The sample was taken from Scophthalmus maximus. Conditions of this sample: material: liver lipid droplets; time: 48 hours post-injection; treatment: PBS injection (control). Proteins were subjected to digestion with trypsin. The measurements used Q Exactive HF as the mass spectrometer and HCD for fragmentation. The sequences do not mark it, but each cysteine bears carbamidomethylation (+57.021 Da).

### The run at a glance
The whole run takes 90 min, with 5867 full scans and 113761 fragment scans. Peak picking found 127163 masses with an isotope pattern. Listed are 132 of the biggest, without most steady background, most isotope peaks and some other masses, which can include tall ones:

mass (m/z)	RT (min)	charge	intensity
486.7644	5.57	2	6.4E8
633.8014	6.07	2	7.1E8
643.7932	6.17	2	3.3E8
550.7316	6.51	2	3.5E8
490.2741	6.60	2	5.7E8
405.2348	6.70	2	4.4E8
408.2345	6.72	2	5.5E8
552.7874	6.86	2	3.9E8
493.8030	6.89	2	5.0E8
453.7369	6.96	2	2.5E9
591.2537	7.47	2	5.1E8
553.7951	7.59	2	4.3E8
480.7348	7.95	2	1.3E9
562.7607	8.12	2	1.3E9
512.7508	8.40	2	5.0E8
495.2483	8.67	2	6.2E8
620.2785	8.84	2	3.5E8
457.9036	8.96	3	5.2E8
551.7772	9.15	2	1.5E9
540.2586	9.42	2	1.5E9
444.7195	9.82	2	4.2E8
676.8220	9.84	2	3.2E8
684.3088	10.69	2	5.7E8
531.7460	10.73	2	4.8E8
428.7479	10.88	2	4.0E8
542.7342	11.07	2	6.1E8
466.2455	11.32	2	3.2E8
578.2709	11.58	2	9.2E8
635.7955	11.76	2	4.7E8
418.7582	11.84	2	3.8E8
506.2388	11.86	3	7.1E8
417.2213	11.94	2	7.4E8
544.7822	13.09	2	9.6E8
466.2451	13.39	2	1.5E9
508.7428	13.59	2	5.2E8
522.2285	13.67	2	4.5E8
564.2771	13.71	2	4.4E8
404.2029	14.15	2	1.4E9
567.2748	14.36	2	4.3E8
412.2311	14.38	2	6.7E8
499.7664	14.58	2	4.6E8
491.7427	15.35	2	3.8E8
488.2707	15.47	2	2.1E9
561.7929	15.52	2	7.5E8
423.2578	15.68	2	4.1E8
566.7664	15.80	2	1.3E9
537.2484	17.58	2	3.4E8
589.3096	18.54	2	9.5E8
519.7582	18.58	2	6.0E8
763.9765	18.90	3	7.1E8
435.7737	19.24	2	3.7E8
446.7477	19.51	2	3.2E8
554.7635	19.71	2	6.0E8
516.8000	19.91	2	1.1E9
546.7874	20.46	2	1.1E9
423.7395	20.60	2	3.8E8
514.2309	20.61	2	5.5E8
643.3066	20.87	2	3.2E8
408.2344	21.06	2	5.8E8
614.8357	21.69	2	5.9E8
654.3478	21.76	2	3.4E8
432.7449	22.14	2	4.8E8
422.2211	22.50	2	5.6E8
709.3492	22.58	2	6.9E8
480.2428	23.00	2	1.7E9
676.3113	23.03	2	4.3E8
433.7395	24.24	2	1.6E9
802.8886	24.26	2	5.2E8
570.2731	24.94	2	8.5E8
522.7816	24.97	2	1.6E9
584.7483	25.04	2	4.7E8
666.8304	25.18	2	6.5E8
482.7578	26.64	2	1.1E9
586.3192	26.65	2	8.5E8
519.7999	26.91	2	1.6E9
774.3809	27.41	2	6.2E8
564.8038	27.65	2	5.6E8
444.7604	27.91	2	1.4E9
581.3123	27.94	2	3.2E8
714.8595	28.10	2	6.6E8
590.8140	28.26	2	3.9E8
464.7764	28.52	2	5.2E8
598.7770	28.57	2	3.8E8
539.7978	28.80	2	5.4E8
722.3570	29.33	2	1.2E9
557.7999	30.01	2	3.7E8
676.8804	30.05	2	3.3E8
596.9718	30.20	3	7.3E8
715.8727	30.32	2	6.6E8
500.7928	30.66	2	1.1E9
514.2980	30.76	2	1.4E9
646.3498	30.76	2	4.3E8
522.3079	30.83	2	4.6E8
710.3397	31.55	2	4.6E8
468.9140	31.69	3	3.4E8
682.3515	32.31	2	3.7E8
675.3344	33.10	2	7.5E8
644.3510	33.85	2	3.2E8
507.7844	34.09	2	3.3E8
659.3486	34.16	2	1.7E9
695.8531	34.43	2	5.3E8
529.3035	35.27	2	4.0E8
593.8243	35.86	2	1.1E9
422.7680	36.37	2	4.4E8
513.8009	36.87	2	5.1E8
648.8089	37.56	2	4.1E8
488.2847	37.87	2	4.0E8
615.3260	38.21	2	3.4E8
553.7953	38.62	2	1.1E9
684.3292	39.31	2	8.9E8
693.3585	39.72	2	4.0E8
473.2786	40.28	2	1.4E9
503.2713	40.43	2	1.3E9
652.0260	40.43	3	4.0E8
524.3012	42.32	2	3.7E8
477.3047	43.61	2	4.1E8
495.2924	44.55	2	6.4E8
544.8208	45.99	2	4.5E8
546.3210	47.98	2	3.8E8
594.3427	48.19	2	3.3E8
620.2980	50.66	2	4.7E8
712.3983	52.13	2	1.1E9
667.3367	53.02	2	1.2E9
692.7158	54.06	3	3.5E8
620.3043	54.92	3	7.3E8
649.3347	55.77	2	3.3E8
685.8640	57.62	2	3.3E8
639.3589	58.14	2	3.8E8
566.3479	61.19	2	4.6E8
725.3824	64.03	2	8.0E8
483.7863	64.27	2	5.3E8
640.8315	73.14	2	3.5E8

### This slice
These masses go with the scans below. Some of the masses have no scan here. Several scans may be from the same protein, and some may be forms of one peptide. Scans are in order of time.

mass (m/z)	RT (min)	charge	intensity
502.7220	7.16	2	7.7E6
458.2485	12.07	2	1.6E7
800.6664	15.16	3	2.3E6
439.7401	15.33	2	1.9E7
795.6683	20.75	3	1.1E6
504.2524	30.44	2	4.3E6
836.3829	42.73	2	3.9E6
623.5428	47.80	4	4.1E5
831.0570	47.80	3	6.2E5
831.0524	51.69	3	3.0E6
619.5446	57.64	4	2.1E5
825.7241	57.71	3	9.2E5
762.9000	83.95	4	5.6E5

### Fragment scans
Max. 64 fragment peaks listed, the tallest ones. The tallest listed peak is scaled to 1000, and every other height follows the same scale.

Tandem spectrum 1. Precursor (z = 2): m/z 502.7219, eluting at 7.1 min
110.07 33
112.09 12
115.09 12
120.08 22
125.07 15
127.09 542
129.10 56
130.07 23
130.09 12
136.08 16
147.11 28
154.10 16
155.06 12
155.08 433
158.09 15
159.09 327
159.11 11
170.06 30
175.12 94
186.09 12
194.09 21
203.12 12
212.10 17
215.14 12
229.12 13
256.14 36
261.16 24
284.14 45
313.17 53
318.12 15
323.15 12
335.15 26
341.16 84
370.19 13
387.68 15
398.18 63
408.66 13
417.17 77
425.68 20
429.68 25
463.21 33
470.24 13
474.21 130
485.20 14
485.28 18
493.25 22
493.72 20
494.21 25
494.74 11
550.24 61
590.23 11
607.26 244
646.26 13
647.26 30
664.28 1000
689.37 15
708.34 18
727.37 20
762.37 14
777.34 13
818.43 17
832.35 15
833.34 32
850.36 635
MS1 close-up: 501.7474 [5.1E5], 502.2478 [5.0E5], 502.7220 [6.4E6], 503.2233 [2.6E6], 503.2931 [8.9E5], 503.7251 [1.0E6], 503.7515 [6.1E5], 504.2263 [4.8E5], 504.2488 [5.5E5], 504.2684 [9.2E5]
Labelled peaks: {"imm(R-17)": 112.09, "a2": 127.09, "b2": 155.08, "y1-17": 158.09, "imm(W)": 159.09, "y1": 175.12, "PW-28 internal": 256.14, "PW internal": 284.14, "a3": 313.17, "y2-17": 318.12, "b3-18": 323.15, "y2": 335.15, "b3": 341.16, "a4": 370.19, "b4": 398.18, "y7-17^2": 417.17, "y7^2": 425.68, "y3": 463.21, "y8^2": 474.21, "p-18^2": 493.72, "y4": 550.24, "y5-17": 590.23, "y5": 607.26, "y6-17": 647.26, "y6": 664.28, "y7-18": 832.35, "y7-17": 833.34, "y7": 850.36}
Top candidate: GPWGGSQCR
Probability: 99%

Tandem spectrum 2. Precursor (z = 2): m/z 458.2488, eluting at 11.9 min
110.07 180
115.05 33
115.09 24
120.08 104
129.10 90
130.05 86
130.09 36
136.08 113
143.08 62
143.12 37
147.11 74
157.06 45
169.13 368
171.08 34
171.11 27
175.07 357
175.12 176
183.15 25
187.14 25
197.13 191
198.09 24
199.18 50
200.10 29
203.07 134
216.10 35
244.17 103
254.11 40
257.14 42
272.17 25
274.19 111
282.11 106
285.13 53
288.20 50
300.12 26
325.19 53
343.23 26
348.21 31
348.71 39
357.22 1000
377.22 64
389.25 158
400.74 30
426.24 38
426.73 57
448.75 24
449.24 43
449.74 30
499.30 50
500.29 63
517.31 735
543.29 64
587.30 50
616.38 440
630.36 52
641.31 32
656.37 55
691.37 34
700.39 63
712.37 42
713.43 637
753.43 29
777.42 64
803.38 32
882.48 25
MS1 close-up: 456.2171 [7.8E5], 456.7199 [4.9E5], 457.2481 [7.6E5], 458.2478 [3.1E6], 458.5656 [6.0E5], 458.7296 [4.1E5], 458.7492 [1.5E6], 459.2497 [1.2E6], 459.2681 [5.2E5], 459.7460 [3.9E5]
Labelled peaks: {"PV-28 internal": 169.13, "a2": 175.07, "y1": 175.12, "PV internal": 197.13, "b2": 203.07, "b3-18": 282.11, "y2": 288.20, "b3": 300.12, "PVQ internal": 325.19, "y6-18^2": 348.21, "y6-17^2": 348.71, "y6^2": 357.22, "y3": 389.25, "y7^2": 400.74, "p-18^2": 449.24, "p-17^2": 449.74, "y4-18": 499.30, "y4-17": 500.29, "y4": 517.31, "y5": 616.38, "y6": 713.43}
Top candidate: DSPVQTIR
Probability: 99%

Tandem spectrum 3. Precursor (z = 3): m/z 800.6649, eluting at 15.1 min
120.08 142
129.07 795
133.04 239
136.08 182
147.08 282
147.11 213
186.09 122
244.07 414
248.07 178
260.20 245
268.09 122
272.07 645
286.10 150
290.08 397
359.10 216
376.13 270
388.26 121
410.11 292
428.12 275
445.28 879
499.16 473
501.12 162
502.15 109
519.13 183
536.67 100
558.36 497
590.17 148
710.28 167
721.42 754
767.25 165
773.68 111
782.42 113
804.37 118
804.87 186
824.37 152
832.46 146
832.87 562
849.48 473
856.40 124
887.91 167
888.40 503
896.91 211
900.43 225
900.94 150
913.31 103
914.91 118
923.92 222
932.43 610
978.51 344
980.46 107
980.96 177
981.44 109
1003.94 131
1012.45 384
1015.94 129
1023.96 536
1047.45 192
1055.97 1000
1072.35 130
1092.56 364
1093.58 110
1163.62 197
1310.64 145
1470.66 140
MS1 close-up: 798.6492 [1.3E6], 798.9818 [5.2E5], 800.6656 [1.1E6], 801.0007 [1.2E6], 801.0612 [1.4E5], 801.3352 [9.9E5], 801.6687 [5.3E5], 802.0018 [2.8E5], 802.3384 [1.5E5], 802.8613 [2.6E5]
Labelled peaks: {"imm(C(cam))": 133.04, "imm(Y)": 136.08, "y1": 147.11, "QG internal": 186.09, "CS internal": 248.07, "y2": 260.20, "b2-18": 272.07, "b2": 290.08, "b3-18": 359.10, "y3": 388.26, "y4": 445.28, "b4-18": 519.13, "b9-18^2": 536.67, "y5": 558.36, "b5-18": 590.17, "y6": 721.42, "b13-18^2": 767.25, "y13^2": 804.37, "y13^2 iso1": 804.87, "y14-17^2": 824.37, "y7-17": 832.46, "y14^2": 832.87, "y7": 849.48, "y15-18^2": 887.91, "y15-17^2": 888.40, "y15^2": 896.91, "y16-64^2": 900.43, "b8-17": 913.31, "y16-17^2": 923.92, "y16^2": 932.43, "y8": 978.51, "y17-17^2": 1003.94, "y17^2": 1012.45, "y18-64^2": 1023.96, "y18-17^2": 1047.45, "y18^2": 1055.97, "b9-18": 1072.35, "y9": 1092.56, "y10": 1163.62, "y11": 1310.64, "y12": 1470.66}
Top candidate: ECSCAQGHCM[Oxidation]ANEQYIGQLK
Probability: 99%

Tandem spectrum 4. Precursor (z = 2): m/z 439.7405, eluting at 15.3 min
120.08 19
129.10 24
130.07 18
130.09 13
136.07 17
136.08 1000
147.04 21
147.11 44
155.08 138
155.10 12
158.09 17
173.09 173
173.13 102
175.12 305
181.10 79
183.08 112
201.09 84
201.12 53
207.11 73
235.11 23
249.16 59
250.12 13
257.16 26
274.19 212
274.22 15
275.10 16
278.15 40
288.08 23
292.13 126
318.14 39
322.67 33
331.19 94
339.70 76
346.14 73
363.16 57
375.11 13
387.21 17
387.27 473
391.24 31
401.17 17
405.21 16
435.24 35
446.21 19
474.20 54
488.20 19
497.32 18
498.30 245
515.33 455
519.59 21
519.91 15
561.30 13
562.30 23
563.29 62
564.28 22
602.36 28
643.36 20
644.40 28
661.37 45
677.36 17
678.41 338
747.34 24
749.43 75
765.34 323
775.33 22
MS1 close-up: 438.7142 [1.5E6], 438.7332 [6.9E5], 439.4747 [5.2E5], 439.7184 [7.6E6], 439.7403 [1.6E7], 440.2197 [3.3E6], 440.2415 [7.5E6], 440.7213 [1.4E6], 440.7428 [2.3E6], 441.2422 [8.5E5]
Labelled peaks: {"imm(Y)": 136.08, "y1-17": 158.09, "a2": 173.09, "y1": 175.12, "b2-18": 183.08, "b2": 201.09, "AY-28 internal": 207.11, "AY internal": 235.11, "y2-17": 257.16, "y2": 274.19, "YQ internal": 292.13, "y5-17^2": 331.19, "y5^2": 339.70, "b3-18": 346.14, "AYQ internal": 363.16, "y3": 387.27, "YQL internal": 405.21, "b4-18": 474.20, "y4-18": 497.32, "y4-17": 498.30, "y4": 515.33, "y5-17": 661.37, "y6": 749.43}
Top candidate: EAYQLVR
Probability: 99%

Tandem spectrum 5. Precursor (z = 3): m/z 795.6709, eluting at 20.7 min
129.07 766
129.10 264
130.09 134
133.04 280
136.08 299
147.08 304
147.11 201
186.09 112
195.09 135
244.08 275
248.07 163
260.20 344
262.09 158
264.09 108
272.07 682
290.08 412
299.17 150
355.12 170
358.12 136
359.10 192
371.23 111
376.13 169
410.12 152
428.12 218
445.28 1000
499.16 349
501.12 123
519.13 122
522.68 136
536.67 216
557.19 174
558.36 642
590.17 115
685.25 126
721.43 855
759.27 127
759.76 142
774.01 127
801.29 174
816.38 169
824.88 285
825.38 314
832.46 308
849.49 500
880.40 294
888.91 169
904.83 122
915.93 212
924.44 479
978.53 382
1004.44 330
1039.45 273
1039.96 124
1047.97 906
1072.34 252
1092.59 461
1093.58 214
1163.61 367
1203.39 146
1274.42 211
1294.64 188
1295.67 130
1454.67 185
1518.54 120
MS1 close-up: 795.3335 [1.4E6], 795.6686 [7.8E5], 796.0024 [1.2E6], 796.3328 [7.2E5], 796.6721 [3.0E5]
Labelled peaks: {"y1-18": 129.10, "y1-17": 130.09, "imm(C(cam))": 133.04, "imm(Y)": 136.08, "y1": 147.11, "QG internal": 186.09, "GH internal": 195.09, "CS internal": 248.07, "y2": 260.20, "a2": 262.09, "b2-18": 272.07, "b2": 290.08, "IGQ internal": 299.17, "GHC internal": 355.12, "b3-18": 359.10, "y3-17": 371.23, "y4": 445.28, "b4-18": 519.13, "b9-18^2": 536.67, "y5": 558.36, "b5-18": 590.17, "y6": 721.43, "b13-18^2": 759.27, "b13-17^2": 759.76, "y14-17^2": 816.38, "y14^2": 824.88, "y14^2 iso1": 825.38, "y7-17": 832.46, "y7": 849.49, "y15-17^2": 880.40, "y15^2": 888.91, "b15-18^2": 904.83, "y16-17^2": 915.93, "y16^2": 924.44, "y8": 978.53, "y17^2": 1004.44, "y18-17^2": 1039.45, "y18^2": 1047.97, "b9-18": 1072.34, "y9": 1092.59, "y10": 1163.61, "b10-18": 1203.39, "b11-18": 1274.42, "y11": 1294.64, "y12": 1454.67}
Top candidate: ECSCAQGHCMANEQYIGQLK at M+1
Probability: 99%

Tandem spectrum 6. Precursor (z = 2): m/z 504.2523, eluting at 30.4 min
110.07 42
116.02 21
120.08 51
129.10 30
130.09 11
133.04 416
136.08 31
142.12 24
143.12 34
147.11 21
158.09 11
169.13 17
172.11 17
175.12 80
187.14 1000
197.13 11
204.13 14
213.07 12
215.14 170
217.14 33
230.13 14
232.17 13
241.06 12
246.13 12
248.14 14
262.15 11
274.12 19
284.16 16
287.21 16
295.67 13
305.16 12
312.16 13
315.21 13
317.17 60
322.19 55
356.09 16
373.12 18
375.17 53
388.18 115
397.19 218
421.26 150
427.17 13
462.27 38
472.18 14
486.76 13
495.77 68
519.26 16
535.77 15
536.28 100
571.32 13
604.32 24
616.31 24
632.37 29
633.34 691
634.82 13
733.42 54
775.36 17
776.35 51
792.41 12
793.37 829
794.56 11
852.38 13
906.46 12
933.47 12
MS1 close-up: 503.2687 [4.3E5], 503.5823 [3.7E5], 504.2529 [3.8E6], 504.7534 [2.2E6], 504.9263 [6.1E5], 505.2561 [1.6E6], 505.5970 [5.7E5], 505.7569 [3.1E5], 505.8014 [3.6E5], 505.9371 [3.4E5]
Labelled peaks: {"imm(F)": 120.08, "imm(C(cam))": 133.04, "y1-17": 158.09, "y1": 175.12, "a2": 187.14, "b2-18": 197.13, "b2": 215.14, "IC-28 internal": 246.13, "IC internal": 274.12, "y2-17": 305.16, "PDV internal": 312.16, "y5^2": 317.17, "y2": 322.19, "CPD internal": 373.12, "b3": 375.17, "y6-18^2": 388.18, "y6^2": 397.19, "y3": 421.26, "CPDV internal": 472.18, "y4-17": 519.26, "y4": 536.28, "y5-17": 616.31, "y5": 633.34, "y6-17": 776.35, "y6": 793.37, "y7": 906.46}
Top candidate: TICPDVFR
Probability: 99%

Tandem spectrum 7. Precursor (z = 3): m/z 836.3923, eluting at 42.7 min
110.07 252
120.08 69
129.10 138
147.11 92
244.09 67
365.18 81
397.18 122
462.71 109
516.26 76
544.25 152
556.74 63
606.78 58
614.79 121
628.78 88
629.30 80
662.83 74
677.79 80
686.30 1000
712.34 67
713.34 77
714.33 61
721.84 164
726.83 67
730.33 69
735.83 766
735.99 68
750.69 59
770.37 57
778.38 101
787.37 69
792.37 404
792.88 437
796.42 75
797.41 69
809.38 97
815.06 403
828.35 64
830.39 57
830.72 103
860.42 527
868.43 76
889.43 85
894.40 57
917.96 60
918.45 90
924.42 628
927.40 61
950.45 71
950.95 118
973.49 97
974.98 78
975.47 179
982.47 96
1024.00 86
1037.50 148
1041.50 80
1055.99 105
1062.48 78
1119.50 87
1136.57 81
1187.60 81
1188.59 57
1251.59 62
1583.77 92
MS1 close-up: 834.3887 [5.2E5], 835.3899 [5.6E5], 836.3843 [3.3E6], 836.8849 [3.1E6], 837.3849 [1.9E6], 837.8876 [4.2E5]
Labelled peaks: {"imm(H)": 110.07, "imm(F)": 120.08, "y1-18": 129.10, "y1": 147.11, "y3": 365.18, "b4": 397.18, "y8^2": 462.71, "a5": 516.26, "b5": 544.25, "b11^2": 628.78, "b12-17^2": 677.79, "b12^2": 686.30, "y6": 712.34, "b13-18^2": 726.83, "b6": 730.33, "b13^2": 735.83, "y14-18^2": 778.38, "b14^2": 792.37, "b14^2 iso1": 792.88, "p-64^3": 815.06, "p-18^3": 830.39, "p-17^3": 830.72, "y8-64": 860.42, "y16^2": 889.43, "y8": 924.42, "y17^2": 982.47, "y18-64^2": 1024.00, "y9": 1037.50, "y18^2": 1055.99, "b9": 1062.48, "b10": 1119.50, "y10": 1136.57, "y11-64": 1187.60, "y11": 1251.59}
Top candidate: TGTHFWGFQGHDVIPDM[Oxidation]VTM[Oxidation]AK
Probability: 99%

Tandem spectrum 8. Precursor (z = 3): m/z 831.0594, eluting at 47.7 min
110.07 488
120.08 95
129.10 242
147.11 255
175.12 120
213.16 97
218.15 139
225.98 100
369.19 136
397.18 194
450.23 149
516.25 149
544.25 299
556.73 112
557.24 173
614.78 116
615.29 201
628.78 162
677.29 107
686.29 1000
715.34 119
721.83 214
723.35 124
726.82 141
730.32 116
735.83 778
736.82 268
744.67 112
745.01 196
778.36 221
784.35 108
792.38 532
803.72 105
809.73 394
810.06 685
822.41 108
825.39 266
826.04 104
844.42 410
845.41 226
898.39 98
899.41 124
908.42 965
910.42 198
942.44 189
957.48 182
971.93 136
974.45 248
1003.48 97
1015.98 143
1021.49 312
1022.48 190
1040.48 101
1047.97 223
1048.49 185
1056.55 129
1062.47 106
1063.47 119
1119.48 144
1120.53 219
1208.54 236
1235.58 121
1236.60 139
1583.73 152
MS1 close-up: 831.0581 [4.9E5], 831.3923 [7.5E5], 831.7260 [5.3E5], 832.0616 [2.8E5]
Against scan 7, the neutral mass is about 16.00 Da lighter. The peaks in common include that scan's b6, b9, b10, b11^2, b12^2, b13^2, b14^2 and y1. Moved by the same mass, divided by the ion's charge: scan 7's y8 to 908.42, y9 to 1021.49, y11 to 1235.58, y17^2 to 974.45, y18^2 to 1047.97.
Labelled peaks: {"imm(H)": 110.07, "imm(F)": 120.08, "y1-18": 129.10, "y1": 147.11, "VI internal": 213.16, "y2": 218.15, "a4": 369.19, "b4": 397.18, "y4": 450.23, "a5": 516.25, "b5": 544.25, "b11^2": 628.78, "b12-18^2": 677.29, "b12^2": 686.29, "y13^2": 715.34, "b13-18^2": 726.82, "b6": 730.32, "b13^2": 735.83, "y20^3": 778.36, "b14^2": 792.38, "p-17^3": 825.39, "y8": 908.42, "b17^2": 971.93, "y17^2": 974.45, "y9-18": 1003.48, "y9": 1021.49, "y18^2": 1047.97, "b9": 1062.47, "b19-17^2": 1063.47, "b10": 1119.48, "y11": 1235.58, "y11 iso1": 1236.60, "b14": 1583.73}
Top candidate: TGTHFWGFQGHDVIPDM[Oxidation]VTMAK
Probability: 98%

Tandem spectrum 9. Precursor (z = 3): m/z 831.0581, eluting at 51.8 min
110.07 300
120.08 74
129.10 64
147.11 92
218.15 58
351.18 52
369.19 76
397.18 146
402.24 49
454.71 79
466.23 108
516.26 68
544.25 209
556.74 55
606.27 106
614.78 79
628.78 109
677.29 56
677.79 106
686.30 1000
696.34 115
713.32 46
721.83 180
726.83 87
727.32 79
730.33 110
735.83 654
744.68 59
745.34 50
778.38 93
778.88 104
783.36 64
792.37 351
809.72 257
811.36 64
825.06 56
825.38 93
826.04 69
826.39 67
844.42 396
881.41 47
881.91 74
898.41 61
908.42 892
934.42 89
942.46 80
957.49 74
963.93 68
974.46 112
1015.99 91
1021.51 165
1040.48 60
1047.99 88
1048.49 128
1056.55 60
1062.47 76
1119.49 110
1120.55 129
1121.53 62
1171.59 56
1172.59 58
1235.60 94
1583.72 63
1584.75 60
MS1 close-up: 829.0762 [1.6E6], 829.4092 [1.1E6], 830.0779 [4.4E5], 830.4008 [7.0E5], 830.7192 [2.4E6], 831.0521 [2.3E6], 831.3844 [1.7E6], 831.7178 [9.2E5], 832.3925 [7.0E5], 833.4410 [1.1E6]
The same precursor as scan 8, but 4 min later. A modification may sit on another residue here, which would move the fragments between the two sites. Recurring here: scan 8's b14^2, y1, y2, y8, y9, y11, y17^2 and y18^2.
Labelled peaks: {"imm(H)": 110.07, "imm(F)": 120.08, "y1-18": 129.10, "y1": 147.11, "y2": 218.15, "a4": 369.19, "b4": 397.18, "y4-64": 402.24, "y8^2": 454.71, "y4": 466.23, "a5": 516.26, "b5": 544.25, "b11^2": 628.78, "b12-18^2": 677.29, "b12-17^2": 677.79, "b12^2": 686.30, "y6": 696.34, "b13-18^2": 726.83, "b13-17^2": 727.32, "b6": 730.33, "b13^2": 735.83, "y19^3": 744.68, "b14-18^2": 783.36, "b14^2": 792.37, "p-64^3": 809.72, "y7": 811.36, "p-18^3": 825.06, "p-17^3": 825.38, "y8-64": 844.42, "y16^2": 881.41, "y16^2 iso1": 881.91, "b16^2": 898.41, "y8": 908.42, "b8": 934.42, "y17-64^2": 942.46, "b17^2": 963.93, "y17^2": 974.46, "y18-64^2": 1015.99, "y9": 1021.51, "y18^2": 1047.99, "y18^2 iso1": 1048.49, "b9": 1062.47, "b10": 1119.49, "y11-64": 1171.59, "y11-64 iso1": 1172.59, "y11": 1235.60, "b14": 1583.72}
Top candidate: TGTHFWGFQGHDVIPDMVTM[Oxidation]AK
Probability: 98%

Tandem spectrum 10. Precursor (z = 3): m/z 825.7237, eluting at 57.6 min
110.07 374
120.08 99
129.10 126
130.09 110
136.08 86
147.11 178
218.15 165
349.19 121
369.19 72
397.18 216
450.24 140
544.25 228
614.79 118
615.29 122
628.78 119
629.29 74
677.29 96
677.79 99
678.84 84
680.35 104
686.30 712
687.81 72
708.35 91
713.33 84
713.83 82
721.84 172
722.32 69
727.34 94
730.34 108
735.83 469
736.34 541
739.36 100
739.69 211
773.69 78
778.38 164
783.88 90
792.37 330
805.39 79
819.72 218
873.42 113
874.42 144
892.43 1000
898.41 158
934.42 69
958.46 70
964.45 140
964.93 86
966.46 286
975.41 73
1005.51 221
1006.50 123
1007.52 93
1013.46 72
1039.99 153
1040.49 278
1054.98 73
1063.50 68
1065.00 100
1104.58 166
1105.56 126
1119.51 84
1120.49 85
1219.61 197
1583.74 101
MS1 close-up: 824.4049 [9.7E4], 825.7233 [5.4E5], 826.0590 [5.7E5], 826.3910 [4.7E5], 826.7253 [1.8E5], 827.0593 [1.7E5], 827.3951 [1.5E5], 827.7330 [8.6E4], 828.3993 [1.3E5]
Against scan 9, this peptide measures about 16.00 Da lighter. The peaks in common include that scan's b11^2, b12^2, b13^2, b14, b14^2, b16^2, y1 and y2. Shifted by that mass: scan 9's y4 to 450.24, y6 to 680.35, y8 to 892.43, y9 to 1005.51, y11 to 1219.61.
Labelled peaks: {"imm(H)": 110.07, "imm(F)": 120.08, "y1-18": 129.10, "y1-17": 130.09, "y1": 147.11, "y2": 218.15, "y3": 349.19, "a4": 369.19, "b4": 397.18, "y4": 450.24, "b5": 544.25, "b11^2": 628.78, "b12-18^2": 677.29, "b12-17^2": 677.79, "y12^2": 678.84, "y6": 680.35, "b12^2": 686.30, "b6": 730.34, "b13^2": 735.83, "b13^2 iso1": 736.34, "b14^2": 792.37, "p-18^3": 819.72, "y16^2": 873.42, "y8-18": 874.42, "y8": 892.43, "b16^2": 898.41, "b8": 934.42, "y17^2": 966.46, "y9": 1005.51, "b18^2": 1013.46, "y18^2": 1039.99, "y18^2 iso1": 1040.49, "b19-18^2": 1054.98, "y10": 1104.58, "b10": 1119.51, "b20-18^2": 1120.49, "y11": 1219.61, "b14": 1583.74}
Top candidate: TGTHFWGFQGHDVIPDMVTMAK
Probability: 99%

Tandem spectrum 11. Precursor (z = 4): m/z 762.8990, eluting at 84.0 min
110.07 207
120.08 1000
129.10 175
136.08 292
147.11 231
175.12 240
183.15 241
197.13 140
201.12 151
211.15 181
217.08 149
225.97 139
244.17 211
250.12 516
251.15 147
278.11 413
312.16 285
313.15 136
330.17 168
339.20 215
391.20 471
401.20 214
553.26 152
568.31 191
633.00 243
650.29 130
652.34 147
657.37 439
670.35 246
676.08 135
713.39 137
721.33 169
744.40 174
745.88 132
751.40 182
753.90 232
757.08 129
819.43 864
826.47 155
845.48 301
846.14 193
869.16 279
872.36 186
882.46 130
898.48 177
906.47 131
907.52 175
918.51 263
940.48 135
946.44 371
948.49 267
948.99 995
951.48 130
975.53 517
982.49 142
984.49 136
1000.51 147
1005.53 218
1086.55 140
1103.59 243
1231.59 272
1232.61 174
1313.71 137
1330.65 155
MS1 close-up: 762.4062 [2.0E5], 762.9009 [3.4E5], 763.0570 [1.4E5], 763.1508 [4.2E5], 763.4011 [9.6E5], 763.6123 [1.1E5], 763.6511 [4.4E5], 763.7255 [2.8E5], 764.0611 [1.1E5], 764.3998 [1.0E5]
Labelled peaks: {"imm(F)": 120.08, "y1-18": 129.10, "imm(Y)": 136.08, "y1": 147.11, "b2": 217.08, "y2": 244.17, "b3-18": 312.16, "PSQ internal": 313.15, "b3": 330.17, "PIQ internal": 339.20, "VQY internal": 391.20, "b4": 401.20, "PSQIAA internal": 568.31, "y13^2": 657.37, "b7-18": 670.35, "y8": 819.43, "y9": 918.51, "y10": 975.53, "b10-18": 982.49, "b10": 1000.51, "y11-17": 1086.55, "y11": 1103.59, "y13": 1313.71}
Top candidate: DTLATSVPSQIAAFFGEPIQGVGGAVQYPK
Probability: 90%

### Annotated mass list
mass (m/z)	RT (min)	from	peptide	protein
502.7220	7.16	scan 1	GPWGGSQCR	Alanine--glyoxylate aminotransferase 2, mitochondrial (A0A2U9CFX3)
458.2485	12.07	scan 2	DSPVQTIR	Alanine--glyoxylate aminotransferase 2, mitochondrial (A0A2U9CFX3)
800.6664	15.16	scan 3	ECSCAQGHCM[Oxidation]ANEQYIGQLK	Alanine--glyoxylate aminotransferase 2, mitochondrial (A0A2U9CFX3)
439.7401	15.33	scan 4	EAYQLVR	Alanine--glyoxylate aminotransferase 2, mitochondrial (A0A2U9CFX3)
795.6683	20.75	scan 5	ECSCAQGHCMANEQYIGQLK at M+1	Alanine--glyoxylate aminotransferase 2, mitochondrial (A0A2U9CFX3)
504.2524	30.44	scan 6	TICPDVFR	Alanine--glyoxylate aminotransferase 2, mitochondrial (A0A2U9CFX3)
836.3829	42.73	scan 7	TGTHFWGFQGHDVIPDM[Oxidation]VTM[Oxidation]AK	Alanine--glyoxylate aminotransferase 2, mitochondrial (A0A2U9CFX3)
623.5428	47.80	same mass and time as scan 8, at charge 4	TGTHFWGFQGHDVIPDM[Oxidation]VTMAK	Alanine--glyoxylate aminotransferase 2, mitochondrial (A0A2U9CFX3)
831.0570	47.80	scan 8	TGTHFWGFQGHDVIPDM[Oxidation]VTMAK	Alanine--glyoxylate aminotransferase 2, mitochondrial (A0A2U9CFX3)
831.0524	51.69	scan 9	TGTHFWGFQGHDVIPDMVTM[Oxidation]AK	Alanine--glyoxylate aminotransferase 2, mitochondrial (A0A2U9CFX3)
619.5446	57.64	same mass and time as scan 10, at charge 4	TGTHFWGFQGHDVIPDMVTMAK	Alanine--glyoxylate aminotransferase 2, mitochondrial (A0A2U9CFX3)
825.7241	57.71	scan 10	TGTHFWGFQGHDVIPDMVTMAK	Alanine--glyoxylate aminotransferase 2, mitochondrial (A0A2U9CFX3)
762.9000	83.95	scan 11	DTLATSVPSQIAAFFGEPIQGVGGAVQYPK	Alanine--glyoxylate aminotransferase 2, mitochondrial (A0A2U9CFX3)

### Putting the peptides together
- Scans 1, 2, 3, 4, 5, 6, 7, 8, 9, 10 and 11: 7 peptides of Alanine--glyoxylate aminotransferase 2, mitochondrial (SMAX5B_013905, A0A2U9CFX3). These scans cover residues 228-302, 307-313 and 331-352 of its 513 residues.